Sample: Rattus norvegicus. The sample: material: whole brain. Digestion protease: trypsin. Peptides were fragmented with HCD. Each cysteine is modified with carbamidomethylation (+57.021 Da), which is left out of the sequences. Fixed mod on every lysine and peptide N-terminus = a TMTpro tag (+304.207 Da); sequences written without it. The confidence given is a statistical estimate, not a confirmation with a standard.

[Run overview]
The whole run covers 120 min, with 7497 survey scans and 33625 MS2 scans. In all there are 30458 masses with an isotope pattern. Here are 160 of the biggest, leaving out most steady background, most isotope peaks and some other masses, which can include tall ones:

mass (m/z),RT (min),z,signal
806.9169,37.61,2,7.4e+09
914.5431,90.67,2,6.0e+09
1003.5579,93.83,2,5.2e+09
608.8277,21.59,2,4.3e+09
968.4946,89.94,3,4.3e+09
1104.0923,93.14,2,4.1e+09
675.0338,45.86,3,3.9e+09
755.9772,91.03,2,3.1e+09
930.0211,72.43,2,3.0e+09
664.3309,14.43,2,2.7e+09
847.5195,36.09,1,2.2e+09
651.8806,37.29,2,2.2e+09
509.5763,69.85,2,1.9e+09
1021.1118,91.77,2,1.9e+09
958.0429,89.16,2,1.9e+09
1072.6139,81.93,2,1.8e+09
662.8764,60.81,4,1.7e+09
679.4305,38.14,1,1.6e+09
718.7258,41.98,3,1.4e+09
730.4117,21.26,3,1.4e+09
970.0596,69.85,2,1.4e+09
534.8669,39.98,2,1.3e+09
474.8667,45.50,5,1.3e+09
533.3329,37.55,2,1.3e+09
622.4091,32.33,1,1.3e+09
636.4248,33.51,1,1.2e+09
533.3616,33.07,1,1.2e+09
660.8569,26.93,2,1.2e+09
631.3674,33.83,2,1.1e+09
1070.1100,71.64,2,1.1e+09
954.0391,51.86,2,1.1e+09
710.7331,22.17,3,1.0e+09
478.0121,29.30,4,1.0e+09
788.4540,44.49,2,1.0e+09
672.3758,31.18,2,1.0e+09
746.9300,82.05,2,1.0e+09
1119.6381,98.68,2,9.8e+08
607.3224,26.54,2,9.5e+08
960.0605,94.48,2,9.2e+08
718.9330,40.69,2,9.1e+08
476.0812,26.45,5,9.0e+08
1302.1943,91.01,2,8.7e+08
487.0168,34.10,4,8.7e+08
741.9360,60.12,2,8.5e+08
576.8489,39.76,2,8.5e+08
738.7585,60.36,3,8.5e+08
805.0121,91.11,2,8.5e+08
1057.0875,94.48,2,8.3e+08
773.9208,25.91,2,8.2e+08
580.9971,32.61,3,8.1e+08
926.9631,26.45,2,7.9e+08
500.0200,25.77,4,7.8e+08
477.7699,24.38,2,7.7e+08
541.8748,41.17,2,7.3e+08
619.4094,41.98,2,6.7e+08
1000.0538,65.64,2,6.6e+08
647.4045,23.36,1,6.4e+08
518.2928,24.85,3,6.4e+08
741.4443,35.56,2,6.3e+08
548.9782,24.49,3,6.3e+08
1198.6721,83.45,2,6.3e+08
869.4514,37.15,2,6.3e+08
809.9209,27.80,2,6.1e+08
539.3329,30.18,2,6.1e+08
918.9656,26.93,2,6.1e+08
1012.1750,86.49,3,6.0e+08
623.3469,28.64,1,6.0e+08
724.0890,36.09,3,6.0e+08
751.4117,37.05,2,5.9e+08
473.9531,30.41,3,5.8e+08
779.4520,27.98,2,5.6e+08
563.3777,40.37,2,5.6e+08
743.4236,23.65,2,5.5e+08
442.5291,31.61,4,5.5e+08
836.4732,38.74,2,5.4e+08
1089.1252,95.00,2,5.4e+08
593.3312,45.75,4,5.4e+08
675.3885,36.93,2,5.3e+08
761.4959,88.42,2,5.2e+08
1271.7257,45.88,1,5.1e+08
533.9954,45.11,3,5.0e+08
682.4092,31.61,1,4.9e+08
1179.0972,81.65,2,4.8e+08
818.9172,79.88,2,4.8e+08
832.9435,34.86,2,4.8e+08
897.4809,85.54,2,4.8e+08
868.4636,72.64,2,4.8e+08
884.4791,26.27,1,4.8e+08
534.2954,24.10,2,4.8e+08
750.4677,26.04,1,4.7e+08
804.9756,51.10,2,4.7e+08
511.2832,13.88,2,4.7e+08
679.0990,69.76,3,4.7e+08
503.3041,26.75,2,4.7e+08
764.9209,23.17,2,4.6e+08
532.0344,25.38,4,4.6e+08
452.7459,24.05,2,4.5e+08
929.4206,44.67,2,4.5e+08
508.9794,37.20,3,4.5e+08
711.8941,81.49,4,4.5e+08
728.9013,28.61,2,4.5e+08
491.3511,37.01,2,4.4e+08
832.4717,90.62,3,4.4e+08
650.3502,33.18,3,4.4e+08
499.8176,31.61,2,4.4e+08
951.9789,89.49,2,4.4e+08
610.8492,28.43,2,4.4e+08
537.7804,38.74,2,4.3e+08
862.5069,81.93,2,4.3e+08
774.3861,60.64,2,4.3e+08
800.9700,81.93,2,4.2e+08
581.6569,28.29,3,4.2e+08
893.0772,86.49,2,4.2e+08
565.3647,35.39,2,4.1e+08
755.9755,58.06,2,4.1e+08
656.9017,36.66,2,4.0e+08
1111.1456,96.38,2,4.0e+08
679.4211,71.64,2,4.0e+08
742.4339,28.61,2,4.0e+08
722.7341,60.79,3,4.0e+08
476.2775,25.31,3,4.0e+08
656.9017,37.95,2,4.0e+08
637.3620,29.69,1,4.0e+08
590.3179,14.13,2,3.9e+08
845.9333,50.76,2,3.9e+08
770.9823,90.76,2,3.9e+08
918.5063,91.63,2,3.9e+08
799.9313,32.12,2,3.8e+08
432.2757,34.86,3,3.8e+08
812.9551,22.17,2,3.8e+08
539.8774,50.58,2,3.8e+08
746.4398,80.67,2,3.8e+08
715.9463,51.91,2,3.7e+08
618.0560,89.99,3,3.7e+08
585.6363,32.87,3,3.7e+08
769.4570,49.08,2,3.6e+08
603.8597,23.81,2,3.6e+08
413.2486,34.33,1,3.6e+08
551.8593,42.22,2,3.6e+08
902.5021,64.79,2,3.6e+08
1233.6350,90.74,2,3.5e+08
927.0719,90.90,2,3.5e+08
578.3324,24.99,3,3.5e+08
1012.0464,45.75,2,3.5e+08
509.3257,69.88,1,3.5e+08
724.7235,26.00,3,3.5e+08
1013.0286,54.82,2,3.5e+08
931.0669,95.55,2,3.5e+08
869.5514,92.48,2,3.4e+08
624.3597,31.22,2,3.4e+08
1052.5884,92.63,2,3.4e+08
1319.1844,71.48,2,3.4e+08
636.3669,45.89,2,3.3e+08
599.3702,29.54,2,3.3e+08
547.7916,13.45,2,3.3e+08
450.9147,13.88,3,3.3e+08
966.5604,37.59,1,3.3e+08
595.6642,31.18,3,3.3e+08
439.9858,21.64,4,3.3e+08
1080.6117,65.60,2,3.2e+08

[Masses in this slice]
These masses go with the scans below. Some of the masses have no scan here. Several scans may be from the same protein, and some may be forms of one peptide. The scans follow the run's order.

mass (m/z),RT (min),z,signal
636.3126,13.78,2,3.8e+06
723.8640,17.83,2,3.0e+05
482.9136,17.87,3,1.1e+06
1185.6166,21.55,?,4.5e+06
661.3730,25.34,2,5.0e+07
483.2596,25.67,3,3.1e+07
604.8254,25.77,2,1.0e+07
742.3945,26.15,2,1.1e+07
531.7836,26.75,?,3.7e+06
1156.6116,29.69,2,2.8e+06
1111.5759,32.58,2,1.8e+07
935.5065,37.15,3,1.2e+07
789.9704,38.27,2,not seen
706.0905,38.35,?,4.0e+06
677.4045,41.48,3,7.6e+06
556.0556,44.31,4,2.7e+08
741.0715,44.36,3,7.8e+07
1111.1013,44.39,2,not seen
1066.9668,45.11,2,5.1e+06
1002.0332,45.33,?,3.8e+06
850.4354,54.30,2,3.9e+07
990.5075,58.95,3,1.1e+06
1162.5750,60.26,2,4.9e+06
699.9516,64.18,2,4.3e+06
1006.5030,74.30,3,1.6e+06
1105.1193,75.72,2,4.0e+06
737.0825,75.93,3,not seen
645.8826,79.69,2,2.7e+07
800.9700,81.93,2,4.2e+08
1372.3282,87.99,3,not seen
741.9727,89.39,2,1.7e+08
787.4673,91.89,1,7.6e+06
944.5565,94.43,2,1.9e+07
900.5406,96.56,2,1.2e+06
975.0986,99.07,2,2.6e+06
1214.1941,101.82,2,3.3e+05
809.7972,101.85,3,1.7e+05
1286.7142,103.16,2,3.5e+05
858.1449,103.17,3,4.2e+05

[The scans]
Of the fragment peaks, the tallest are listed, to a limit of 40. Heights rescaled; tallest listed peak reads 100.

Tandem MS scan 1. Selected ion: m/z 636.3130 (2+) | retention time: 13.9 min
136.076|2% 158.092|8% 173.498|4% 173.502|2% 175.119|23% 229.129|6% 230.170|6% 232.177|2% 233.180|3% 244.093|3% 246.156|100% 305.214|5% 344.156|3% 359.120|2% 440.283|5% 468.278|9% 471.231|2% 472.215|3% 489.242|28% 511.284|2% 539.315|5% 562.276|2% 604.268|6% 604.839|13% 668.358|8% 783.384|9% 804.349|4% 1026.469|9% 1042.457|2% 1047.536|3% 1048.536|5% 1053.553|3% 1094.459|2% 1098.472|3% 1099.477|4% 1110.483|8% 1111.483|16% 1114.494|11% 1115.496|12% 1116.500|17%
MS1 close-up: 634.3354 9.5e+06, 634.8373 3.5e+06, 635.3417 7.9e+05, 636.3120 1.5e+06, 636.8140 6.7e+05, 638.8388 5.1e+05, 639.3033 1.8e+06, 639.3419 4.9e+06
Peak labels:
- 175.12: y1 +R
- 246.16: y2 +A
- 489.24: y4 +QD
- 604.27: y5 +D
- 804.35: y7 +AE
- 468.28: b1 +Y
- 539.32: b2 +A
- 668.36: b3 +E
- 783.38: b4 +D
- 1026.47: b6 +QD
- 158.09: y1-NH3
- 229.13: y2-NH3
- 344.16: y3-NH3
- 471.23: y4-H2O
- 472.22: y4-NH3
- 440.28: a1
- 244.09: int(DQ)
- 359.12: int(DQD)
- 136.08: immonium Y
- 305.21: whole tag
Hits:
1. YAEDQDAR (99%)
From: RING-type E3 ubiquitin transferase (Pja1, A0A8I6AEG5)

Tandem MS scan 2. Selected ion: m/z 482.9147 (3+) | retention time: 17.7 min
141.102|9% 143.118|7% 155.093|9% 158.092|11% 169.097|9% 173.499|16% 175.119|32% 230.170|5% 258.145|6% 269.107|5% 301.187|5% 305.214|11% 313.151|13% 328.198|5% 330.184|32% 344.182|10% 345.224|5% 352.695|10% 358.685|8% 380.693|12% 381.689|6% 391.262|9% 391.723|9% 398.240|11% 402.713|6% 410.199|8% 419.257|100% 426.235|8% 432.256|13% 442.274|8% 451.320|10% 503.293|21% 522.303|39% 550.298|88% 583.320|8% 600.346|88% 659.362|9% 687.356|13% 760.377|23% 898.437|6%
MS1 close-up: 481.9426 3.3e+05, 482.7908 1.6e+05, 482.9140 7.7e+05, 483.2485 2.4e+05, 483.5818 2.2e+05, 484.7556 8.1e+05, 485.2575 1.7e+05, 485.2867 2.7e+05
Peak labels:
- 175.12: y1 +R
- 345.22: y3 +GI
- 432.26: y4 +S
- 503.29: y5 +A
- 600.35: y6 +P
- 760.38: y7 +C
- 380.69: y7²⁺
- 419.26: b1 +N
- 550.30: b2 +M
- 687.36: b3 +H
- 344.18: b3²⁺
- 158.09: y1-NH3
- 328.20: y3-NH3
- 583.32: y6-NH3
- 391.26: a1
- 522.30: a2
- 659.36: a3
- 141.10: int(PA-CO)
- 169.10: int(PA)
- 258.15: int(SGI)
- 269.11: int(MH)
- 313.15: int(PASG)
- 426.24: int(PASGI)
- 305.21: whole tag
Hits:
1. NMHCPASGIR (99%)
From: SPRY domain-containing protein 7 (Spryd7, Q5M7T2)

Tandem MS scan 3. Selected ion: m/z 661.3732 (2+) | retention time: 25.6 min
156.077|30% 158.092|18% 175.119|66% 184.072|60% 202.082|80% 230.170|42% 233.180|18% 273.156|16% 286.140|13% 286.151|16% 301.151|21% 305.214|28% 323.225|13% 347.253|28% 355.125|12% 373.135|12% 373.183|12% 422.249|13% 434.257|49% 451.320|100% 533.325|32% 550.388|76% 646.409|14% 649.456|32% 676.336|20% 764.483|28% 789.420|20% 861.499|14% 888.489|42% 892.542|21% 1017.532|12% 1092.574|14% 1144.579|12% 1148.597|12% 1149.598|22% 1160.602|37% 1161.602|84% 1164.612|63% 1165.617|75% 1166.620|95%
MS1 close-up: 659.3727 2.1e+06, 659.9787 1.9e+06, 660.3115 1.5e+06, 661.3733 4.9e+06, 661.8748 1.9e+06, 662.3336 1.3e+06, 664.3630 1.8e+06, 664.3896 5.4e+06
Peak labels:
- 175.12: y1 +R
- 676.34: y8
- 789.42: y9 +L
- 888.49: y10 +V
- 434.26: b1 +E
- 533.33: b2 +V
- 646.41: b3 +L
- 861.50: b6 +GSA
- 158.09: y1-NH3
- 286.15: y3-NH3
- 373.18: y4-NH3
- 305.21: whole tag
Hits:
1. EVLGSAASGAR (99%)
From: Calcium-dependent secretion activator 1 (Cadps, Q62717)

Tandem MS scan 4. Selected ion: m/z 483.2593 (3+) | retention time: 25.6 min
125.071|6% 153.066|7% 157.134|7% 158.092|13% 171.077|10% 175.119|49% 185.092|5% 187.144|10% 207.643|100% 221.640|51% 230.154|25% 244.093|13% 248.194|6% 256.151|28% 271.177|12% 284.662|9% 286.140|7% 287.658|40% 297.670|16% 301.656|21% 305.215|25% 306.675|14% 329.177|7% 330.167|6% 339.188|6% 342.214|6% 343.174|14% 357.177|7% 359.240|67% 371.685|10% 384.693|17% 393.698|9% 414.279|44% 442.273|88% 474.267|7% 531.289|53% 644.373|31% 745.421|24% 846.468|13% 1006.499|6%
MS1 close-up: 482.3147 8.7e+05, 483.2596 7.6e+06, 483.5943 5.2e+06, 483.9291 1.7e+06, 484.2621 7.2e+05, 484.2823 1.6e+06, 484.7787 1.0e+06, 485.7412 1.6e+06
Peak labels:
- 175.12: y1 +R
- 359.24: y3 +AL
- 474.27: y4 +D
- 531.29: y5 +G
- 644.37: y6 +L
- 745.42: y7 +T
- 846.47: y8 +T
- 1006.50: y9 +C
- 442.27: b1 +H
- 221.64: b1²⁺
- 301.66: b2²⁺ +C
- 158.09: y1-NH3
- 271.18: y2-NH3
- 342.21: y3-NH3
- 343.17: b3-H2O²⁺
- 393.70: b4-H2O²⁺
- 414.28: a1
- 244.09: int(GDA)
- 286.14: int(LGD)
- 357.18: int(LGDA)
- 305.22: whole tag
Hits:
1. HCTTLGDALR (99%)
From: Phospholipid-transporting ATPase (Atp8a1, A0A8I5ZKC1)

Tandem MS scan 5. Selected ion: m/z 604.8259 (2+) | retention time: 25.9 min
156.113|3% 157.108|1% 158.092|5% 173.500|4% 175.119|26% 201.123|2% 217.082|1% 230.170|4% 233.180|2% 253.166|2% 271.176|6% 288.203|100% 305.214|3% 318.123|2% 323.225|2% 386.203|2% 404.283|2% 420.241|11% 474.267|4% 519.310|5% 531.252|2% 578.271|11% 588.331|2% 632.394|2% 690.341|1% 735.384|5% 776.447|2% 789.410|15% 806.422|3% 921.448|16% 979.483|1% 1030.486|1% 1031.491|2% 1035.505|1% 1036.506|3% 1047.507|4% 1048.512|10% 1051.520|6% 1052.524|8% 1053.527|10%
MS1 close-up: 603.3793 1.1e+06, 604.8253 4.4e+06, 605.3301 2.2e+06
Peak labels:
- 175.12: y1 +R
- 288.20: y2 +L
- 474.27: y4 +AD
- 690.34: y6 +SE
- 789.41: y7 +V
- 420.24: b1 +D
- 519.31: b2 +V
- 735.38: b4 +SE
- 806.42: b5 +A
- 921.45: b6 +D
- 157.11: y1-H2O
- 158.09: y1-NH3
- 271.18: y2-NH3
- 386.20: y3-NH3
- 588.33: b3-H2O
- 217.08: int(SE)
- 305.21: whole tag
Hits:
1. DVSEADLR (99%)
From: Rho GTPase-activating protein 5 (Arhgap5, A6HBI5)

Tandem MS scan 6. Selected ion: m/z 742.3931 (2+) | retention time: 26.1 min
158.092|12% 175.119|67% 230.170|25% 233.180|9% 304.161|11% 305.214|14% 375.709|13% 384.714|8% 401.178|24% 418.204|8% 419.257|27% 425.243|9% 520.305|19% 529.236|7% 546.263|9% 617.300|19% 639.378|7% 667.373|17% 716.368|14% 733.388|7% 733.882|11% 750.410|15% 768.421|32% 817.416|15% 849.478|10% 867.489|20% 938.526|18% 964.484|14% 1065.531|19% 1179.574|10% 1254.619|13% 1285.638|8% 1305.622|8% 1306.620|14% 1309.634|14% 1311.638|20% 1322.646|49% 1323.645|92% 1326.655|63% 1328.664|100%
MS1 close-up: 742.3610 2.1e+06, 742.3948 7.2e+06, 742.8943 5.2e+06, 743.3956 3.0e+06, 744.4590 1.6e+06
Peak labels:
- 175.12: y1 +R
- 304.16: y2 +E
- 418.20: y3 +N
- 546.26: y4 +Q
- 617.30: y5 +A
- 716.37: y6 +V
- 817.42: y7 +T
- 964.48: y8 +F
- 1065.53: y9 +T
- 419.26: b1 +N
- 520.31: b2 +T
- 667.37: b3 +F
- 768.42: b4 +T
- 867.49: b5 +V
- 938.53: b6 +A
- 158.09: y1-NH3
- 401.18: y3-NH3
- 529.24: y4-NH3
- 750.41: b4-H2O
- 849.48: b5-H2O
- 639.38: a3
- 733.39: prec-H2O²⁺
- 733.88: prec-NH3²⁺
- 305.21: whole tag
Hits:
1. NTFTVAQNER (99%)
From: Sulfotransferase 1A1 (Sult1a1, P17988)

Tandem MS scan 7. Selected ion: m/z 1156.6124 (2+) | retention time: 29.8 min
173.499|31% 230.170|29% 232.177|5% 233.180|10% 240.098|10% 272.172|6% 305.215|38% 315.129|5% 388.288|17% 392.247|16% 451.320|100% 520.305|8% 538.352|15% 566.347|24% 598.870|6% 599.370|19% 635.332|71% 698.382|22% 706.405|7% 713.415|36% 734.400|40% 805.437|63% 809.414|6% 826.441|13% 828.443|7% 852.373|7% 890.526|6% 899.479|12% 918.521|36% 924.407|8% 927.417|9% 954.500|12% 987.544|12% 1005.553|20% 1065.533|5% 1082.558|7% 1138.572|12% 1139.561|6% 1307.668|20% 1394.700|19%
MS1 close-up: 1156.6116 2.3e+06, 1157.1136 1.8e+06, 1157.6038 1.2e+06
Peak labels:
- 451.32: y1 +K
- 538.35: y2 +S
- 698.38: y3 +C
- 826.44: y4 +Q
- 954.50: y5 +Q
- 1082.56: y6 +Q
- 1307.67: y8 +PQ
- 1394.70: y9 +S
- 392.25: b1 +S
- 520.31: b2 +Q
- 635.33: b3 +D
- 734.40: b4 +V
- 805.44: b5 +A
- 918.52: b6 +I
- 1005.55: b7 +S
- 809.41: y4-NH3
- 1065.53: y6-NH3
- 987.54: b7-H2O
- 706.41: a4
- 890.53: a6
- 305.22: whole tag
Hits:
1. SQDVAISPQQQQCSK (99%)
From: Enhancer of mRNA-decapping protein 3 (Edc3, F1M7Z1)

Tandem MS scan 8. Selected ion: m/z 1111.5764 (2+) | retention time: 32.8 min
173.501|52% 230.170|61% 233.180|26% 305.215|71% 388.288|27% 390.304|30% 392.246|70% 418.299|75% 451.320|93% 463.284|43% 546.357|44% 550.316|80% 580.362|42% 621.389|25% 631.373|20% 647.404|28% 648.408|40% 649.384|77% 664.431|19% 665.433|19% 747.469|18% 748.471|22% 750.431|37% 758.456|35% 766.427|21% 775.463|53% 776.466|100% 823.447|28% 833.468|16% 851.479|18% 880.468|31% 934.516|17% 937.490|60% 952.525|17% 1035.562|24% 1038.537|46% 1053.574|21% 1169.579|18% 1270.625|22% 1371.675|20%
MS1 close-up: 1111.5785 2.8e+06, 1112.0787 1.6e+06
Peak labels:
- 451.32: y1 +K
- 580.36: y2 +E
- 766.43: y4 +GE
- 823.45: y5 +G
- 880.47: y6 +G
- 937.49: y7 +G
- 1038.54: y8 +T
- 1169.58: y9 +M
- 1270.63: y10 +T
- 1371.68: y11 +T
- 392.25: b1 +S
- 463.28: b2 +A
- 550.32: b3 +S
- 649.38: b4 +V
- 750.43: b5 +T
- 851.48: b6 +T
- 952.53: b7 +T
- 1053.57: b8 +T
- 631.37: b4-H2O
- 833.47: b6-H2O
- 934.52: b7-H2O
- 1035.56: b8-H2O
- 621.39: a4
- 305.22: whole tag
Hits:
1. SASVTTTTMTGGGGEEK (99%)
From: Aminoacyl tRNA synthetase complex-interacting multifunctional protein 1 (Aimp1, Q4G079)

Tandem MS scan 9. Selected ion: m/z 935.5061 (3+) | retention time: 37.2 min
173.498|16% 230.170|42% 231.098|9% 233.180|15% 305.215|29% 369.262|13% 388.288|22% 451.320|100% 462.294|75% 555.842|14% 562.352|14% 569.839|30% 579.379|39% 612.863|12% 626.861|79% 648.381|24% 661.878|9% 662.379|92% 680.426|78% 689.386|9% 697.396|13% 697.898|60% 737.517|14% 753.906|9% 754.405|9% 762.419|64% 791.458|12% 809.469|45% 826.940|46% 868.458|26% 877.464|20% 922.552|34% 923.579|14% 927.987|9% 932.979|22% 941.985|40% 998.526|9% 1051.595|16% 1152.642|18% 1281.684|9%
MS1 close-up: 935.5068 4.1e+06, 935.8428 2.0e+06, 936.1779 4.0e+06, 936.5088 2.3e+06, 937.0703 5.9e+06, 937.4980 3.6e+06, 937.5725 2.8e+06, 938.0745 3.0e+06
Peak labels:
- 451.32: y1 +K
- 579.38: y2 +Q
- 680.43: y3 +T
- 809.47: y4 +E
- 922.55: y5 +L
- 1051.60: y6 +E
- 1152.64: y7 +T
- 1281.68: y8 +E
- 737.52: b1 +K
- 369.26: b1²⁺
- 923.58: b3 +AD
- 462.29: b3²⁺
- 569.84: b5²⁺ +SQ
- 626.86: b6²⁺ +N
- 662.38: b7²⁺ +A
- 697.90: b8²⁺ +A
- 762.42: b9²⁺ +E
- 826.94: b10²⁺ +E
- 877.46: b11²⁺ +T
- 941.99: b12²⁺ +E
- 998.53: b13²⁺ +L
- 562.35: y2-NH3
- 791.46: y4-H2O
- 689.39: b8-NH3²⁺
- 753.91: b9-NH3²⁺
- 868.46: b11-H2O²⁺
- 932.98: b12-H2O²⁺
- 231.10: int(ET)
- 305.22: whole tag
- 754.41: b9-NH3²⁺ 13C
Hits:
1. KADSQNAAEETELETQK (99%)
From: WD repeat-containing protein 44 (Wdr44, Q9R037)

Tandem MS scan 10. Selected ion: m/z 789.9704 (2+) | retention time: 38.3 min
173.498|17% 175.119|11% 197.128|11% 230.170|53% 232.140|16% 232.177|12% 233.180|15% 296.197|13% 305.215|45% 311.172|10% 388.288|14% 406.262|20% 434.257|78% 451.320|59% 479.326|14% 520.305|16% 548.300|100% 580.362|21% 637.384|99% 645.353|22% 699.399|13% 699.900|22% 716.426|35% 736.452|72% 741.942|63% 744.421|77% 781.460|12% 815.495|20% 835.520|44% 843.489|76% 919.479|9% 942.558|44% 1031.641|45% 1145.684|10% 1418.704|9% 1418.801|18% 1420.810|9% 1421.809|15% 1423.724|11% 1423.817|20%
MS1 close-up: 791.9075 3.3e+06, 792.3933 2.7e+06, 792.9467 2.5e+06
Peak labels:
- 451.32: y1 +K
- 580.36: y2 +E
- 637.38: y3 +G
- 736.45: y4 +V
- 835.52: y5 +V
- 1031.64: y7 +PV
- 1145.68: y8 +N
- 434.26: b1 +E
- 548.30: b2 +N
- 645.35: b3 +P
- 744.42: b4 +V
- 843.49: b5 +V
- 942.56: b6 +V
- 406.26: a1
- 520.31: a2
- 716.43: a4
- 815.50: a5
- 781.46: prec-NH3²⁺
- 197.13: int(PV)
- 296.20: int(PVV)
- 311.17: int(NPV)
- 305.22: whole tag
Hits:
1. ENPVVVGEK (99%)
From: AN1-type zinc finger protein 6 (Zfand6, Q6DGF4)

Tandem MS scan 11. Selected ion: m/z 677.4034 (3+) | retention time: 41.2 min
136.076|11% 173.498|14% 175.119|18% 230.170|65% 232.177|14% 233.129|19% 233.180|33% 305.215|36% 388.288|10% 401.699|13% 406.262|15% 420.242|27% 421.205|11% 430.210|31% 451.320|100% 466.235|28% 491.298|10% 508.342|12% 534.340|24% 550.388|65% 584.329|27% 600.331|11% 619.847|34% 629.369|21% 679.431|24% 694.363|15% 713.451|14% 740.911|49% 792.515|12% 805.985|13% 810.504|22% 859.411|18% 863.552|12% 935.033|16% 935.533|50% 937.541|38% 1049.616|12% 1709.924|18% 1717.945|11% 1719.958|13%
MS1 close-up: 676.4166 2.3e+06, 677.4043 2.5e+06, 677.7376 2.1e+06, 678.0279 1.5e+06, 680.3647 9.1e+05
Peak labels:
- 451.32: y1 +K
- 550.39: y2 +V
- 679.43: y3 +E
- 792.52: y4 +L
- 863.55: y5 +A
- 1049.62: y7 +GE
- 805.99: y9²⁺ +KE
- 420.24: b1 +D
- 491.30: b3²⁺ +KE
- 584.33: b5²⁺ +GE
- 619.85: b6²⁺ +A
- 740.91: b8²⁺ +LE
- 305.22: whole tag
Hits:
1. DKEGEALEVK (99%)
From: Mitochondrial import receptor subunit TOM70 (Tomm70, Q75Q39)

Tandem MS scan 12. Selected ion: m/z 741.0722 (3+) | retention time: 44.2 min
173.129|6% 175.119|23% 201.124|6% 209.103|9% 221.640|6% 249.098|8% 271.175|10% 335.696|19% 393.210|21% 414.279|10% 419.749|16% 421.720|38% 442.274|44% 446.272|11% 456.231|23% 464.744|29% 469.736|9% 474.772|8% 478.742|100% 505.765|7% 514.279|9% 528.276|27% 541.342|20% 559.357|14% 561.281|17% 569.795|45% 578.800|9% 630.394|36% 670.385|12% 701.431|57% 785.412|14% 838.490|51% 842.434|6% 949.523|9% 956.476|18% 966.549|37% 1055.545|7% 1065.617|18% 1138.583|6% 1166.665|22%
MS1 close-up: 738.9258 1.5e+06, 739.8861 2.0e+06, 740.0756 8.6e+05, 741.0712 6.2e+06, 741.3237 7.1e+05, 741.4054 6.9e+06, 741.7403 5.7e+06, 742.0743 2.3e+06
Peak labels:
- 175.12: y1 +R
- 446.27: y4 +SAL
- 559.36: y5 +L
- 630.39: y6 +A
- 701.43: y7 +A
- 838.49: y8 +H
- 419.75: y8²⁺
- 966.55: y9 +Q
- 1065.62: y10 +V
- 1166.67: y11 +T
- 442.27: b1 +H
- 221.64: b1²⁺
- 541.34: b2 +V
- 271.18: b2²⁺
- 670.39: b3 +E
- 335.70: b3²⁺
- 785.41: b4 +D
- 393.21: b4²⁺
- 842.43: b5 +G
- 421.72: b5²⁺
- 956.48: b6 +N
- 478.74: b6²⁺
- 1055.55: b7 +V
- 528.28: b7²⁺
- 578.80: b8²⁺ +T
- 949.52: y9-NH3
- 474.77: y9-H2O²⁺
- 469.74: b6-H2O²⁺
- 1138.58: b8-H2O
- 569.80: b8-H2O²⁺
- 414.28: a1
- 173.13: int(VT-CO)
- 201.12: int(VT)
- 209.10: int(HA)
Hits:
1. HVEDGNVTVQHAALSALR (99%)
From: Rap1 GTPase-GDP dissociation stimulator 1 (Rap1gds1, A0A0G2K1D2)

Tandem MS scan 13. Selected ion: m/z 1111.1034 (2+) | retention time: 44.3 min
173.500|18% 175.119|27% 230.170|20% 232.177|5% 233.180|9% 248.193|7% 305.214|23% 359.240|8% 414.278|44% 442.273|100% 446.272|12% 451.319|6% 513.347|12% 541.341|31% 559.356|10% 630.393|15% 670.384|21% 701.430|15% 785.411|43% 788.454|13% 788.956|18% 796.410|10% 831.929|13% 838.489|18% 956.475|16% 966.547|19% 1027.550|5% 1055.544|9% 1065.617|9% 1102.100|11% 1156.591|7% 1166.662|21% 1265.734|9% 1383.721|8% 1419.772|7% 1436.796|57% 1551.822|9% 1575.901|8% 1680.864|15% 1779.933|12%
The same neutral mass as scan 12, at another charge and at about the same time. Shared peaks include that scan's y4, y5, y6, y7, y8, y9, y10 and y11.
Peak labels:
- 175.12: y1 +R
- 359.24: y3 +AL
- 446.27: y4 +S
- 559.36: y5 +L
- 630.39: y6 +A
- 701.43: y7 +A
- 838.49: y8 +H
- 966.55: y9 +Q
- 1065.62: y10 +V
- 1166.66: y11 +T
- 1265.73: y12 +V
- 1436.80: y14 +GN
- 1551.82: y15 +D
- 1680.86: y16 +E
- 1779.93: y17 +V
- 442.27: b1 +H
- 541.34: b2 +V
- 670.38: b3 +E
- 785.41: b4 +D
- 956.48: b6 +GN
- 1055.54: b7 +V
- 1156.59: b8 +T
- 1383.72: b10 +VQ
- 796.41: b12²⁺ +HA
- 831.93: b13²⁺ +A
- 1419.77: y14-NH3
- 414.28: a1
- 513.35: a2
- 1027.55: a7
- 1102.10: prec-H2O²⁺
- 305.21: whole tag
Hits:
1. HVEDGNVTVQHAALSALR (99%)
From: Rap1 GTPase-GDP dissociation stimulator 1 (Rap1gds1, A0A0G2K1D2)

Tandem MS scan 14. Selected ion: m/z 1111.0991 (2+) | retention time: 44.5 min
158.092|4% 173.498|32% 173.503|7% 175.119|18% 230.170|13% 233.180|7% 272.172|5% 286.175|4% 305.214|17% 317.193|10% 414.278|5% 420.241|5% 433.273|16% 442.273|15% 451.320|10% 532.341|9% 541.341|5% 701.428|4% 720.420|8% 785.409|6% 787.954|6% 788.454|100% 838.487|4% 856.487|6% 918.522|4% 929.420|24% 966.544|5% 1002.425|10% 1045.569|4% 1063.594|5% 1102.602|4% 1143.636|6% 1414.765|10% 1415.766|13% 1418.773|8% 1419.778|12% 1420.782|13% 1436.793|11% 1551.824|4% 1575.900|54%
The same precursor as scan 13 and at about the same time. Recurring here: that scan's b2, b4, y1, y7, y8, y9, y14 and y15.
Peak labels:
- 175.12: y1 +R
- 701.43: y7
- 838.49: y8 +H
- 966.54: y9 +Q
- 1436.79: y14
- 1551.82: y15 +D
- 442.27: b1 +H
- 541.34: b2 +V
- 785.41: b4 +ED
- 158.09: y1-NH3
- 1418.77: y14-H2O
- 1419.78: y14-NH3
- 414.28: a1
- 305.21: whole tag
- 1420.78: y14-NH3 13C
Hits:
1. HVEDGNVTVQHAALSALR (90%)
From: Rap1 GTPase-GDP dissociation stimulator 1 (Rap1gds1, A0A0G2K1D2)

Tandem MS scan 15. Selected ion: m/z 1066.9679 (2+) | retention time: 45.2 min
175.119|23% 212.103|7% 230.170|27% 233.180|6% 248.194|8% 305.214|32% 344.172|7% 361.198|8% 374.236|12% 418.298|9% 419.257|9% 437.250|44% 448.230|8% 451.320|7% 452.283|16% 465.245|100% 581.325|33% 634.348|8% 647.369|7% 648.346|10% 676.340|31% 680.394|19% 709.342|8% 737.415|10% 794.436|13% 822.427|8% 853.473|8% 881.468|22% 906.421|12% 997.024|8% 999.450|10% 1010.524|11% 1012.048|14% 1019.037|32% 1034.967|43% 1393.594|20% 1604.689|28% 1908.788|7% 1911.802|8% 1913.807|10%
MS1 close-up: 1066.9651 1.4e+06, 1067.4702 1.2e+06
Peak labels:
- 175.12: y1 +R
- 361.20: y2 +W
- 448.23: y3 +S
- 709.34: y5 +NF
- 465.25: b1 +C
- 676.34: b3 +PN
- 344.17: y2-NH3
- 906.42: y7-CH4SO
- 1393.59: y11-CH4SO
- 1604.69: y13-CH4SO
- 437.25: a1
- 648.35: a3
- 1034.97: prec-CH4SO²⁺
- 305.21: whole tag
Hits:
1. CPNPTCENM[Oxidation]NFSWR (90%)
From: RNA-binding protein FUS (Fus, F7FDP3)

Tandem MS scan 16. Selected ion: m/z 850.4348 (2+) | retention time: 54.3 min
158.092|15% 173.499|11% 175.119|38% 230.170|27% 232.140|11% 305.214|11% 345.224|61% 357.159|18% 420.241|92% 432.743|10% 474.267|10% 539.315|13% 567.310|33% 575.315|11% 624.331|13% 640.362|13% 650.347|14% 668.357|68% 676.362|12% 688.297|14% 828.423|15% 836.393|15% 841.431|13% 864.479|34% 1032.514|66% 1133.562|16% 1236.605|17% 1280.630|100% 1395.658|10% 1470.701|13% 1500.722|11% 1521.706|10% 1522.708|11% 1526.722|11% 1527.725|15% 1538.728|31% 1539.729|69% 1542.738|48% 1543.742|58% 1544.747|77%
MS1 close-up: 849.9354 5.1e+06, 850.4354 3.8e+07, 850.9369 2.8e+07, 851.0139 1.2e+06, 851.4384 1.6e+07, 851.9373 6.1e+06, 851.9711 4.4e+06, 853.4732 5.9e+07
Peak labels:
- 175.12: y1 +R
- 232.14: y2 +G
- 345.22: y3 +L
- 474.27: y4 +E
- 575.32: y5 +T
- 676.36: y6 +T
- 836.39: y7 +C
- 1032.51: y9 +PV
- 1133.56: y10 +T
- 1280.63: y11 +F
- 420.24: b1 +D
- 567.31: b2 +F
- 668.36: b3 +T
- 864.48: b5 +PV
- 158.09: y1-NH3
- 650.35: b3-H2O
- 539.32: a2
- 640.36: a3
- 841.43: prec-H2O²⁺
- 357.16: int(PVC)
- 688.30: int(PVCTTE)
- 305.21: whole tag
Hits:
1. DFTPVCTTELGR (99%)
From: Peroxiredoxin-6 (Prdx6, O35244)

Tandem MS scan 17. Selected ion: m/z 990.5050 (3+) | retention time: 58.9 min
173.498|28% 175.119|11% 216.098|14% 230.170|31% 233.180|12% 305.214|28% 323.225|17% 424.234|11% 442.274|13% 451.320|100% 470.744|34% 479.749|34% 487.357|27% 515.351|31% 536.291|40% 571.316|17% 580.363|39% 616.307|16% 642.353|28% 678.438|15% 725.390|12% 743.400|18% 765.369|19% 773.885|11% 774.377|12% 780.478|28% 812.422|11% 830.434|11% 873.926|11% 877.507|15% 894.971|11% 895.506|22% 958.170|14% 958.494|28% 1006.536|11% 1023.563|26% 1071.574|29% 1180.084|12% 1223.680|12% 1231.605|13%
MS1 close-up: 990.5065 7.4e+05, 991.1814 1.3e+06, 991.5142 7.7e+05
Peak labels:
- 451.32: y1 +K
- 580.36: y2 +E
- 780.48: y4 +SL
- 895.51: y5 +D
- 1023.56: y6 +Q
- 1223.68: y8 +SI
- 442.27: b1 +H
- 571.32: b2 +E
- 642.35: b3 +A
- 743.40: b4 +T
- 830.43: b5 +S
- 958.49: b6 +Q
- 479.75: b6²⁺
- 1071.57: b7 +L
- 536.29: b7²⁺
- 1231.61: b8 +C
- 616.31: b8²⁺
- 774.38: b11²⁺ +SQT
- 873.93: b13²⁺ +QA
- 725.39: b4-H2O
- 812.42: b5-H2O
- 470.74: b6-H2O²⁺
- 765.37: b11-H2O²⁺
- 216.10: int(SQ)
- 305.21: whole tag
Hits:
1. HEATSQLCSQTQASIQDSLEK (99%)
From: Spectrin repeat containing nuclear envelope protein 1 (Syne1, A0ABK0LEP2)

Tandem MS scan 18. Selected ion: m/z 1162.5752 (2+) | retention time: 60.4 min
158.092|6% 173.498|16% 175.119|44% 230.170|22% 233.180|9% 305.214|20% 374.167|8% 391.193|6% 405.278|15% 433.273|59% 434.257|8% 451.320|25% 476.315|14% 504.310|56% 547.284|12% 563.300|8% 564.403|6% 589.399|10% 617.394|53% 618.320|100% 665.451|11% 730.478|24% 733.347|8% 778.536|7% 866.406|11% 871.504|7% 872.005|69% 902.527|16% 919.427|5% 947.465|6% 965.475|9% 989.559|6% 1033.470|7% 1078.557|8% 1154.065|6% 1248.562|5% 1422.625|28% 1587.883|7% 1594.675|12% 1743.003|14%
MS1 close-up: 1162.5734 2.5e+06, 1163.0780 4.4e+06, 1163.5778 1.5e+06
Peak labels:
- 175.12: y1 +R
- 391.19: y3 +TD
- 547.28: y5 +GV
- 618.32: y6 +A
- 733.35: y7 +D
- 919.43: y8 +W
- 1033.47: y9 +N
- 1248.56: y11 +SQ
- 1422.63: y13 +SS
- 1594.68: y15 +GD
- 433.27: b1 +Q
- 504.31: b2 +A
- 617.39: b3 +L
- 730.48: b4 +L
- 902.53: b6 +GD
- 989.56: b7 +S
- 158.09: y1-NH3
- 374.17: y3-NH3
- 405.28: a1
- 476.32: a2
- 589.40: a3
- 1154.07: prec-NH3²⁺
- 305.21: whole tag
Hits:
1. QALLGDSSSQNWDAGVTDR (99%)
From: Syntaxin-6 (Stx6, Q63635)

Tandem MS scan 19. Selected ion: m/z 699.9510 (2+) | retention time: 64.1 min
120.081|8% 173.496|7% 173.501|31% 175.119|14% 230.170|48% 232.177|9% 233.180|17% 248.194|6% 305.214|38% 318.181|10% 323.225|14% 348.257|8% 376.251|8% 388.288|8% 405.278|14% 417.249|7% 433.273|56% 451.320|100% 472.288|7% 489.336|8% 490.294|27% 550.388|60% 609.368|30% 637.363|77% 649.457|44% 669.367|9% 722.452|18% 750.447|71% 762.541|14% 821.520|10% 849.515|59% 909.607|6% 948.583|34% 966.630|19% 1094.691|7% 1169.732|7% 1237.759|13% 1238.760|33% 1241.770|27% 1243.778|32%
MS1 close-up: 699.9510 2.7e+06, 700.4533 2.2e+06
Peak labels:
- 451.32: y1 +K
- 550.39: y2 +V
- 649.46: y3 +V
- 762.54: y4 +I
- 909.61: y5 +F
- 966.63: y6 +G
- 433.27: b1 +Q
- 490.29: b2 +G
- 637.36: b3 +F
- 750.45: b4 +I
- 849.52: b5 +V
- 948.58: b6 +V
- 472.29: b2-H2O
- 405.28: a1
- 609.37: a3
- 722.45: a4
- 821.52: a5
- 318.18: int(GFI)
- 417.25: int(GFIV)
- 120.08: immonium F
- 305.21: whole tag
Hits:
1. QGFIVVK (99%)
From: Enhancer of mRNA-decapping protein 4 (Edc4, Q3ZAV8)

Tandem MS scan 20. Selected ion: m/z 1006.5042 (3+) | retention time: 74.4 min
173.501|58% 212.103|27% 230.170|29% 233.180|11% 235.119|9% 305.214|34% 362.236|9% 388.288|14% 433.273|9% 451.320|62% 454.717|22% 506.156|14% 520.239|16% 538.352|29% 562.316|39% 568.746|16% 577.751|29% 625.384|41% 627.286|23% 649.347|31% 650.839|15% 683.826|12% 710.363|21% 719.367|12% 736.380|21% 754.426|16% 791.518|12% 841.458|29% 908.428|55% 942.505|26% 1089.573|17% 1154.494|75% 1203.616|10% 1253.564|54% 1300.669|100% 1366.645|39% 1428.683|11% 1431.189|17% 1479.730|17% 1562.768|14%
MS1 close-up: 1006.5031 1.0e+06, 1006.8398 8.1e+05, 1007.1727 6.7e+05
Peak labels:
- 451.32: y1 +K
- 538.35: y2 +S
- 625.38: y3 +S
- 754.43: y4 +E
- 841.46: y5 +S
- 942.51: y6 +T
- 1089.57: y7 +F
- 1203.62: y8 +N
- 1300.67: y9 +P
- 650.84: y9²⁺
- 719.37: y10²⁺ +H
- 362.24: b1 +G
- 433.27: b2 +A
- 562.32: b3 +E
- 649.35: b4 +S
- 736.38: b5 +S
- 908.43: b7 +GD
- 1154.49: b9 +MD
- 1253.56: b10 +V
- 1366.65: b11 +L
- 1479.73: b12 +L
- 710.36: y10-H2O²⁺
- 1562.77: b13-H2O
- 212.10: int(PN)
- 235.12: int(HP)
- 305.21: whole tag
Hits:
1. GAESSGDMDVLLTHPNFTSESSK (99%)
From: DNA polymerase beta (Polb, P06766)

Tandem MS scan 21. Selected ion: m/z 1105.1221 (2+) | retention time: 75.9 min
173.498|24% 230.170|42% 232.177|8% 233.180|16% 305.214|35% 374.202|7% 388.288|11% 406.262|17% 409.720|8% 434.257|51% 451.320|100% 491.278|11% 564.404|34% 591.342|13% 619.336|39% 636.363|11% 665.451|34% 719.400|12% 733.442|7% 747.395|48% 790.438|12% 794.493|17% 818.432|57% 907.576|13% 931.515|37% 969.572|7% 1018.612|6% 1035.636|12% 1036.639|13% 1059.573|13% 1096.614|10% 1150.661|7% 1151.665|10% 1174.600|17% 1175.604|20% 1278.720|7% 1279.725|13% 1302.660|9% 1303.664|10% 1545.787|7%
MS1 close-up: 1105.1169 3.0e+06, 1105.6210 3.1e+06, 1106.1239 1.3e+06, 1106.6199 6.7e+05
Peak labels:
- 451.32: y1 +K
- 564.40: y2 +L
- 665.45: y3 +T
- 794.49: y4 +E
- 907.58: y5 +L
- 1035.64: y6 +Q
- 1150.66: y7 +D
- 1278.72: y8 +Q
- 434.26: b1 +E
- 491.28: b2 +G
- 619.34: b3 +Q
- 747.40: b4 +Q
- 818.43: b5 +A
- 931.52: b6 +I
- 1059.57: b7 +Q
- 1174.60: b8 +D
- 1302.66: b9 +Q
- 1018.61: y6-NH3
- 406.26: a1
- 591.34: a3
- 719.40: a4
- 790.44: a5
- 1096.61: prec-NH3²⁺
- 305.21: whole tag
- 1036.64: y6 13C
- 1151.67: y7 13C
- 1175.60: b8 13C
- 1303.66: b9 13C
Hits:
1. EGQQAIQDQLETLK (99%)
From: Spectrin repeat containing nuclear envelope protein 1 (Syne1, A0ABK0LEP2)

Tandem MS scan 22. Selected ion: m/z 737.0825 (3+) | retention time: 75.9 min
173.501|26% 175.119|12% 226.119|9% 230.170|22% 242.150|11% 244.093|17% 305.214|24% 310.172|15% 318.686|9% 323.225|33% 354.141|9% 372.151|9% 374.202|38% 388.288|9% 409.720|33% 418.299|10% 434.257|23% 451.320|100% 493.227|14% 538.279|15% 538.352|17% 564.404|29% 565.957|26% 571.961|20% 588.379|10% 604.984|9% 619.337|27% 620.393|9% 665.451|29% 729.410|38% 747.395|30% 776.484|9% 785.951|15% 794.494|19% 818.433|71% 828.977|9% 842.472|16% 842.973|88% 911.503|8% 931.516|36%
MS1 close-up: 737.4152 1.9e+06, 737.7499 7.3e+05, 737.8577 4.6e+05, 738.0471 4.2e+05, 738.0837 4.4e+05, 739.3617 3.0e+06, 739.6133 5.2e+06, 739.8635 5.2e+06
The same neutral mass as scan 21, at another charge and at about the same time. The peaks in common include that scan's b3, b4, b5, b6, y1, y2, y3 and y4.
Peak labels:
- 451.32: y1 +K
- 564.40: y2 +L
- 665.45: y3 +T
- 794.49: y4 +E
- 434.26: b1 +E
- 619.34: b3 +GQ
- 747.40: b4 +Q
- 818.43: b5 +A
- 931.52: b6 +I
- 776.48: y4-H2O
- 372.15: int(QDQ)
- 305.21: whole tag
Hits:
1. EGQQAIQDQLETLK (99%)
From: Spectrin repeat containing nuclear envelope protein 1 (Syne1, A0ABK0LEP2)

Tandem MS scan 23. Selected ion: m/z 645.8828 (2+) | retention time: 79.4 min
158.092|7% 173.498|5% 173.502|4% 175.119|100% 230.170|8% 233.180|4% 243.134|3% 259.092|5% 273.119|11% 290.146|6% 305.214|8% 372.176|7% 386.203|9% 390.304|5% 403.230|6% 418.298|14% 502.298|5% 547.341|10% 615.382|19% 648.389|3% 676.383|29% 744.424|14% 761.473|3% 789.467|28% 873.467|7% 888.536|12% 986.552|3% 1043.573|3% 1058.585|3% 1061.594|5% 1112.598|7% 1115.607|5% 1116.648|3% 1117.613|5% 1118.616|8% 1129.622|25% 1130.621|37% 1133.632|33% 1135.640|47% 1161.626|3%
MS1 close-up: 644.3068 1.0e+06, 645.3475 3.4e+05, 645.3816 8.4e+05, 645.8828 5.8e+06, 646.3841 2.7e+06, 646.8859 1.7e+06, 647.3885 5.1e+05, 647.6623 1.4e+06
Peak labels:
- 175.12: y1 +R
- 290.15: y2 +D
- 403.23: y3 +L
- 502.30: y4 +V
- 615.38: y5 +L
- 744.42: y6 +E
- 873.47: y7 +E
- 418.30: b1 +L
- 547.34: b2 +E
- 676.38: b3 +E
- 789.47: b4 +L
- 888.54: b5 +V
- 1116.65: b7 +LD
- 158.09: y1-NH3
- 273.12: y2-NH3
- 386.20: y3-NH3
- 390.30: a1
- 648.39: a3
- 761.47: a4
- 243.13: int(EL)
- 259.09: int(EE)
- 372.18: int(EEL)
- 305.21: whole tag
Hits:
1. LEELVLDR (99%)
From: F-box/LRR-repeat protein 16 (Fbxl16, Q5MJ12)

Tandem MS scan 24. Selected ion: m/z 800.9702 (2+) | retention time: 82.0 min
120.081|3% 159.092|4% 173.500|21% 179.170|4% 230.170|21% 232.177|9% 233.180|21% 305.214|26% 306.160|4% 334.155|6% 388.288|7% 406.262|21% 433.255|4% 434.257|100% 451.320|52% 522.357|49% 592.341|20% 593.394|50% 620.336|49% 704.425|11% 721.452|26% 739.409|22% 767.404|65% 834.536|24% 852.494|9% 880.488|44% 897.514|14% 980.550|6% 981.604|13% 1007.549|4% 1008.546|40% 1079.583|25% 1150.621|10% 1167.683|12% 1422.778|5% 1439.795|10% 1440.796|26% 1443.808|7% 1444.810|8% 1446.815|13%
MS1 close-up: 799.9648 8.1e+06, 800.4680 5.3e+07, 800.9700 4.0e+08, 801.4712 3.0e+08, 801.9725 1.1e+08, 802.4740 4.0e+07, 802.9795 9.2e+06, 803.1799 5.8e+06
Peak labels:
- 451.32: y1 +K
- 522.36: y2 +A
- 593.39: y3 +A
- 721.45: y4 +Q
- 834.54: y5 +L
- 981.60: y6 +F
- 1167.68: y7 +W
- 434.26: b1 +E
- 620.34: b2 +W
- 767.40: b3 +F
- 880.49: b4 +L
- 1008.55: b5 +Q
- 1079.58: b6 +A
- 1150.62: b7 +A
- 704.43: y4-NH3
- 406.26: a1
- 592.34: a2
- 739.41: a3
- 852.49: a4
- 980.55: a5
- 306.16: int(WF-CO)
- 334.16: int(WF)
- 120.08: immonium F
- 159.09: immonium W
- 305.21: whole tag
Hits:
1. EWFLQAAK (99%)
From: Glucose-6-phosphate isomerase (Gpi, Q6P6V0)

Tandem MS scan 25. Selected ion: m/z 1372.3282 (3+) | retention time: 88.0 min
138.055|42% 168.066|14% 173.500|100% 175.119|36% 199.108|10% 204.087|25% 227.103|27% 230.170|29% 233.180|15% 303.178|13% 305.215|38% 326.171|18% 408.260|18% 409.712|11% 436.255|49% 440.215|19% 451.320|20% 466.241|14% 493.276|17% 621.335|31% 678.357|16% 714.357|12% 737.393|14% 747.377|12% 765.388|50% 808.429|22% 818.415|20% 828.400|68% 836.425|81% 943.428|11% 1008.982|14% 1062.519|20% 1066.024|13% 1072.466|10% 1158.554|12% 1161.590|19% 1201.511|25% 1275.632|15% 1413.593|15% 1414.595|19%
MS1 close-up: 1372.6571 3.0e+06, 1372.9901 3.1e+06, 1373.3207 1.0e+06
Peak labels:
- 175.12: y1 +R
- 303.18: y2 +Q
- 466.24: y3 +Y
- 714.36: y5 +TF
- 828.40: y6 +N
- 943.43: y7 +D
- 1072.47: y8 +E
- 1201.51: y9 +E
- 1413.59: y11 +PD
- 1008.98: y14²⁺ +GKN
- 1158.55: y17²⁺ +GEI
- 436.26: b1 +M
- 493.28: b2 +G
- 621.34: b3 +Q
- 678.36: b4 +G
- 765.39: b5 +S
- 836.43: b6 +A
- 1062.52: b8 +PE
- 1161.59: b9 +V
- 1275.63: b10 +N
- 747.38: b5-H2O
- 818.42: b6-H2O
- 408.26: a1
- 737.39: a5
- 808.43: a6
- 199.11: int(PE-CO)
- 227.10: int(PE)
- 326.17: int(PEV)
- 440.22: int(PEVN)
- 305.22: whole tag
- 1414.60: y11 13C
Hits:
1. MGQGSAPEVNFTFEGEIGKNPDEEDNTFYQR (99%)
From: Latexin (Lxn, Q64361)

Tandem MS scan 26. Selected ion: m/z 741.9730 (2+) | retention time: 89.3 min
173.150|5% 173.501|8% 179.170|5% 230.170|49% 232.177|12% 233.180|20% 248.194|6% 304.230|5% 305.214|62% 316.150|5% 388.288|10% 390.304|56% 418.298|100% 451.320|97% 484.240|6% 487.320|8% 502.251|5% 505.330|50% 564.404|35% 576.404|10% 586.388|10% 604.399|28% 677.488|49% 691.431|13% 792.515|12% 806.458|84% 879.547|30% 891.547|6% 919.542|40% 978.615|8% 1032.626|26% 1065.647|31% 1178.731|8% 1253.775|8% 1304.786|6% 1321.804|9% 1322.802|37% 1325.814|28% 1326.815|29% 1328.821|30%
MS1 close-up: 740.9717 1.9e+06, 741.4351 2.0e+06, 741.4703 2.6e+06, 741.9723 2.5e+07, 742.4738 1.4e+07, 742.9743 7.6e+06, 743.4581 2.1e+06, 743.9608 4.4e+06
Peak labels:
- 451.32: y1 +K
- 564.40: y2 +L
- 677.49: y3 +L
- 792.52: y4 +D
- 879.55: y5 +S
- 978.62: y6 +V
- 1065.65: y7 +S
- 418.30: b1 +I
- 505.33: b2 +S
- 604.40: b3 +V
- 691.43: b4 +S
- 806.46: b5 +D
- 919.54: b6 +L
- 1032.63: b7 +L
- 487.32: b2-H2O
- 586.39: b3-H2O
- 390.30: a1
- 576.40: a3
- 891.55: a6
- 316.15: int(SDL)
- 305.21: whole tag
Hits:
1. ISVSDLLK (99%)
From: Leukocyte surface antigen CD47 (Cd47, P97829)

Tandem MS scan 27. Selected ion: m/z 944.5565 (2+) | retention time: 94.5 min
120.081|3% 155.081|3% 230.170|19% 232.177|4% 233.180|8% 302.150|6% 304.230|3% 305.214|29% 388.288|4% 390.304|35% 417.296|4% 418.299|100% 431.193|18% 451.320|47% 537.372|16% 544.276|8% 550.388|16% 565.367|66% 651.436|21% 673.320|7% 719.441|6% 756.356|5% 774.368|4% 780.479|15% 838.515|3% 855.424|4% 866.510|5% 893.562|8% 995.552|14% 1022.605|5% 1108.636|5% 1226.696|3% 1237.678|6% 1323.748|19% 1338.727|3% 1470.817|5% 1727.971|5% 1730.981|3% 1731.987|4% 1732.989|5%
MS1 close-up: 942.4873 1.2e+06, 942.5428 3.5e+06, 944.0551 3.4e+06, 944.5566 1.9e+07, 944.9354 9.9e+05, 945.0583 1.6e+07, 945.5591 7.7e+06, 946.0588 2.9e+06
Peak labels:
- 451.32: y1 +K
- 550.39: y2 +V
- 651.44: y3 +T
- 780.48: y4 +E
- 893.56: y5 +I
- 1022.61: y6 +E
- 1226.70: y8 +GF
- 1323.75: y9 +P
- 1470.82: y10 +F
- 418.30: b1 +L
- 565.37: b2 +F
- 719.44: b4 +PG
- 866.51: b5 +F
- 995.55: b6 +E
- 1108.64: b7 +I
- 1237.68: b8 +E
- 1338.73: b9 +T
- 390.30: a1
- 537.37: a2
- 838.52: a5
- 155.08: int(PG)
- 302.15: int(FPG)
- 431.19: int(PGFE)
- 544.28: int(PGFEI)
- 673.32: int(PGFEIE)
- 120.08: immonium F
- 305.21: whole tag
Hits:
1. LFPGFEIETVK (99%)
From: Asparagine synthetase [glutamine-hydrolyzing] (Asns, P49088)

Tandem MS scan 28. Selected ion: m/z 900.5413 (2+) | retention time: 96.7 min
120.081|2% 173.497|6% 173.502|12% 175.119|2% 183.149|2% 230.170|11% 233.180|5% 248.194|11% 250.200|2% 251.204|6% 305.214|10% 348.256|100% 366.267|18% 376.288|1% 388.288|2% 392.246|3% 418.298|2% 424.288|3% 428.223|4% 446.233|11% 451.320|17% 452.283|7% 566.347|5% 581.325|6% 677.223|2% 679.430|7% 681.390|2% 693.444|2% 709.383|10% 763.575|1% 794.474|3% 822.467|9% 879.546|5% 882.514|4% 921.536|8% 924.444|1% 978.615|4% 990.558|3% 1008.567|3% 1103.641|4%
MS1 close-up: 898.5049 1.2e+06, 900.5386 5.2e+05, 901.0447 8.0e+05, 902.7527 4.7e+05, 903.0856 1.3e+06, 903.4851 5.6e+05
Peak labels:
- 451.32: y1 +K
- 566.35: y2 +D
- 679.43: y3 +L
- 879.55: y5 +SI
- 978.62: y6 +V
- 452.28: b1 +F
- 581.33: b2 +E
- 709.38: b3 +Q
- 822.47: b4 +I
- 921.54: b5 +V
- 1008.57: b6 +S
- 990.56: b6-H2O
- 1103.64: b7-H2O
- 424.29: a1
- 681.39: a3
- 794.47: a4
- 120.08: immonium F
- 305.21: whole tag
Hits:
1. FEQIVSILDK (99%)
From: Ephrin type-A receptor 3 (Epha3, O08680)

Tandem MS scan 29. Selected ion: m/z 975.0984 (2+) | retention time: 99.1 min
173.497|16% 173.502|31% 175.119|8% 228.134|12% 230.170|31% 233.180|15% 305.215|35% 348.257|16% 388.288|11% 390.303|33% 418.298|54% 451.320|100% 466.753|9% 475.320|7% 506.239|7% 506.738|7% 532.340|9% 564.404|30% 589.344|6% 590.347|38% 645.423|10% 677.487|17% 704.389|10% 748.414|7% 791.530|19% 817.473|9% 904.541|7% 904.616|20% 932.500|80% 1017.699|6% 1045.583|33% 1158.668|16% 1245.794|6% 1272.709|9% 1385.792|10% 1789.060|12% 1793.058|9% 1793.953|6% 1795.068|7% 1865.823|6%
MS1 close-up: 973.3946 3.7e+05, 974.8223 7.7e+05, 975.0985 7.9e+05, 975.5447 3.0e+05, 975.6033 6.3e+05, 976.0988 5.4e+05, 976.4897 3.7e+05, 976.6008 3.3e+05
Peak labels:
- 451.32: y1 +K
- 564.40: y2 +L
- 677.49: y3 +L
- 791.53: y4 +N
- 904.62: y5 +L
- 1017.70: y6 +I
- 418.30: b1 +I
- 475.32: b2 +G
- 590.35: b3 +D
- 704.39: b4 +N
- 817.47: b5 +L
- 932.50: b6 +D
- 1045.58: b7 +I
- 1158.67: b8 +L
- 1272.71: b9 +N
- 1385.79: b10 +L
- 390.30: a1
- 228.13: int(NL)
- 305.22: whole tag
Hits:
1. IGDNLDILNLLK (99%)
From: Uveal autoantigen with coiled-coil domains and ankyrin repeats (Uaca, A6J551)

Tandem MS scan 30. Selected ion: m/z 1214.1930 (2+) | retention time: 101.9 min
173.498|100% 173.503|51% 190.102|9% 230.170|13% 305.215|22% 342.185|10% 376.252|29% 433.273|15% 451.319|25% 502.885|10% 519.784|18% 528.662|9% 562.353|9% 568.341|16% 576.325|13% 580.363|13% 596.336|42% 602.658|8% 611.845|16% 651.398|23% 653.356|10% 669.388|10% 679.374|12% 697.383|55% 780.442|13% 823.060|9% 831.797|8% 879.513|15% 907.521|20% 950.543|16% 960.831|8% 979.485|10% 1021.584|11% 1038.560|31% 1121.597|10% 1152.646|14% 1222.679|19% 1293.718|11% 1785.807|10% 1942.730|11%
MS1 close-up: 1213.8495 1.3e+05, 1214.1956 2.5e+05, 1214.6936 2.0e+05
Peak labels:
- 451.32: y1 +K
- 580.36: y2 +E
- 651.40: y3 +A
- 780.44: y4 +E
- 879.51: y5 +V
- 950.54: y6 +A
- 1021.58: y7 +A
- 376.25: b1 +A
- 433.27: b2 +G
- 596.34: b3 +Y
- 697.38: b4 +T
- 907.52: b6 +PI
- 1038.56: b7 +M
- 1222.68: b9 +LA
- 1293.72: b10 +A
- 562.35: y2-H2O
- 679.37: b4-H2O
- 568.34: a3
- 669.39: a4
- 342.19: int(PIM)
- 305.22: whole tag
Hits:
1. AGYTPIMLAALAAVEAEK (99%)
From: KN motif and ankyrin repeat domains 1 (Kank1, A0A8I6GML0)

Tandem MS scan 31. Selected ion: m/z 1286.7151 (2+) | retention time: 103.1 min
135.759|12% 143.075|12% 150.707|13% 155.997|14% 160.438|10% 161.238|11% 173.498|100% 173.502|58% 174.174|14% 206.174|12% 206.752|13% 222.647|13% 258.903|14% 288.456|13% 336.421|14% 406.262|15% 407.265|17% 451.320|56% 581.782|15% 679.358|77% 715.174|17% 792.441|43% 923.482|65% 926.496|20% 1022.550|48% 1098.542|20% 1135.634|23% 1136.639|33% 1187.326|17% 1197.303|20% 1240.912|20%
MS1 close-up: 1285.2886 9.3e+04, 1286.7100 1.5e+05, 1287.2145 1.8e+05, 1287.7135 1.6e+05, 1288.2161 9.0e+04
Peak labels:
- 451.32: y1 +K
- 926.50: y5
- 1098.54: y7 +GD
- 406.26: b1 +T
- 679.36: b4 +ASD
- 792.44: b5 +L
- 923.48: b6 +M
- 1022.55: b7 +V
- 1135.63: b8 +L
Hits:
1. TASDLMVLLLLGDESMQK (99%)
From: Rap1 GTPase-GDP dissociation stimulator 1 (Rap1gds1, A0A0G2K1D2)

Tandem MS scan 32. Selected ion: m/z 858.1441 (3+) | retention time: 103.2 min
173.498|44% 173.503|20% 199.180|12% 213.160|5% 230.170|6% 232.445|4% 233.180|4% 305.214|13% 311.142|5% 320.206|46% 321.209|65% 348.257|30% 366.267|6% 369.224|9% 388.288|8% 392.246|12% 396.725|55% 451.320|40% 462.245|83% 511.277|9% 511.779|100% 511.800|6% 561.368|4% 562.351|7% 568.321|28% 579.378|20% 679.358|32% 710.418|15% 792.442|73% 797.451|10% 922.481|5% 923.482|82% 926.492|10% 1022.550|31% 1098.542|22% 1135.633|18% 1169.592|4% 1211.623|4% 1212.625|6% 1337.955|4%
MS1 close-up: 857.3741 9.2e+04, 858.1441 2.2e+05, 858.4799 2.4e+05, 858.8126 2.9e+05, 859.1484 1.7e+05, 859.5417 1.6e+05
The same neutral mass as scan 31, in a different charge state and at about the same time. Shared peaks include scan 31's b4, b5, b6, b7, b8, y1, y5 and y7.
Peak labels:
- 451.32: y1 +K
- 579.38: y2 +Q
- 710.42: y3 +M
- 797.45: y4 +S
- 926.49: y5 +E
- 1098.54: y7 +GD
- 1211.62: y8 +L
- 679.36: b4
- 792.44: b5 +L
- 923.48: b6 +M
- 1022.55: b7 +V
- 1135.63: b8 +L
- 561.37: y2-H2O
- 562.35: y2-NH3
- 305.21: whole tag
Hits:
1. TASDLMVLLLLGDESMQK (99%)
From: Rap1 GTPase-GDP dissociation stimulator 1 (Rap1gds1, A0A0G2K1D2)

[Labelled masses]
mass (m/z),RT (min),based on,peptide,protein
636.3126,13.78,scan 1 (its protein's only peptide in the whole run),YAEDQDAR,Pja1 (rests on one peptide)
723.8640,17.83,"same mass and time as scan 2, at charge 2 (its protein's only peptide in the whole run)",NMHCPASGIR,Spryd7 (rests on one peptide)
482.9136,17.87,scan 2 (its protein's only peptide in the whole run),NMHCPASGIR,Spryd7 (rests on one peptide)
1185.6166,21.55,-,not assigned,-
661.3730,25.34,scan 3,EVLGSAASGAR,Cadps
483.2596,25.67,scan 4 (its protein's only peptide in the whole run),HCTTLGDALR,Atp8a1 (rests on one peptide)
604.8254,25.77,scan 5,DVSEADLR,Arhgap5
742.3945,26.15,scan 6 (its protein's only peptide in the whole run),NTFTVAQNER,Sult1a1 (rests on one peptide)
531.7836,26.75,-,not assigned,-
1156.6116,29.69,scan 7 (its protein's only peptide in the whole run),SQDVAISPQQQQCSK,Edc3 (rests on one peptide)
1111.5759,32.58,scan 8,SASVTTTTMTGGGGEEK,Aimp1
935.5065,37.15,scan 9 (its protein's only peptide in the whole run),KADSQNAAEETELETQK,Wdr44 (rests on one peptide)
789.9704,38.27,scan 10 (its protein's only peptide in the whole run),ENPVVVGEK,Zfand6 (rests on one peptide)
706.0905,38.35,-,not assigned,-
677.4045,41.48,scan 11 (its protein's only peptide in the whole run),DKEGEALEVK,Tomm70 (rests on one peptide)
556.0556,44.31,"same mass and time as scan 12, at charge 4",HVEDGNVTVQHAALSALR,Rap1gds1
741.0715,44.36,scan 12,HVEDGNVTVQHAALSALR,Rap1gds1
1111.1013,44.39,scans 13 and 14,HVEDGNVTVQHAALSALR,Rap1gds1
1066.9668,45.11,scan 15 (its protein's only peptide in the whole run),CPNPTCENM[Oxidation]NFSWR,Fus (rests on one peptide)
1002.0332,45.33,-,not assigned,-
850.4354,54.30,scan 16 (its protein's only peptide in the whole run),DFTPVCTTELGR,Prdx6 (rests on one peptide)
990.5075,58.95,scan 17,HEATSQLCSQTQASIQDSLEK,Syne1
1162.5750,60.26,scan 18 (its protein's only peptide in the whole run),QALLGDSSSQNWDAGVTDR,Stx6 (rests on one peptide)
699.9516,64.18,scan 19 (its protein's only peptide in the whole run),QGFIVVK,Edc4 (rests on one peptide)
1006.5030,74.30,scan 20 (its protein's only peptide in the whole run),GAESSGDMDVLLTHPNFTSESSK,Polb (rests on one peptide)
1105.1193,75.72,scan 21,EGQQAIQDQLETLK,Syne1
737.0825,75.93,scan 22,EGQQAIQDQLETLK,Syne1
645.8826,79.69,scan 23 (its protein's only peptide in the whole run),LEELVLDR,Fbxl16 (rests on one peptide)
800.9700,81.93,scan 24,EWFLQAAK,Gpi
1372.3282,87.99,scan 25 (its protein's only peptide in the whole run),MGQGSAPEVNFTFEGEIGKNPDEEDNTFYQR,Lxn (rests on one peptide)
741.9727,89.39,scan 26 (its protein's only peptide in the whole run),ISVSDLLK,Cd47 (rests on one peptide)
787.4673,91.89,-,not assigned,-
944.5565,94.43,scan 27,LFPGFEIETVK,Asns
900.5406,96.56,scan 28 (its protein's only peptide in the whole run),FEQIVSILDK,Epha3 (rests on one peptide)
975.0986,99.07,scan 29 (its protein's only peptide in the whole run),IGDNLDILNLLK,Uaca (rests on one peptide)
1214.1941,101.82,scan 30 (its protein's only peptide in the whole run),AGYTPIMLAALAAVEAEK,Kank1 (rests on one peptide)
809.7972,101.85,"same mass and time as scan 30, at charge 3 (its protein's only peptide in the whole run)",AGYTPIMLAALAAVEAEK,Kank1 (rests on one peptide)
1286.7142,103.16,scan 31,TASDLMVLLLLGDESMQK,Rap1gds1
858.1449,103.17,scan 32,TASDLMVLLLLGDESMQK,Rap1gds1

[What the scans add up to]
- Scans 12, 13, 14, 31 and 32: 2 peptides of Rap1 GTPase-GDP dissociation stimulator 1 (Rap1gds1, A0A0G2K1D2). These scans cover residues 291-308 and 369-386 of its 607 residues.
- Scans 17, 21 and 22: 2 peptides of Spectrin repeat containing nuclear envelope protein 1 (Syne1, A0ABK0LEP2). These scans cover residues 2377-2397 and 2686-2699 of its 8820 residues.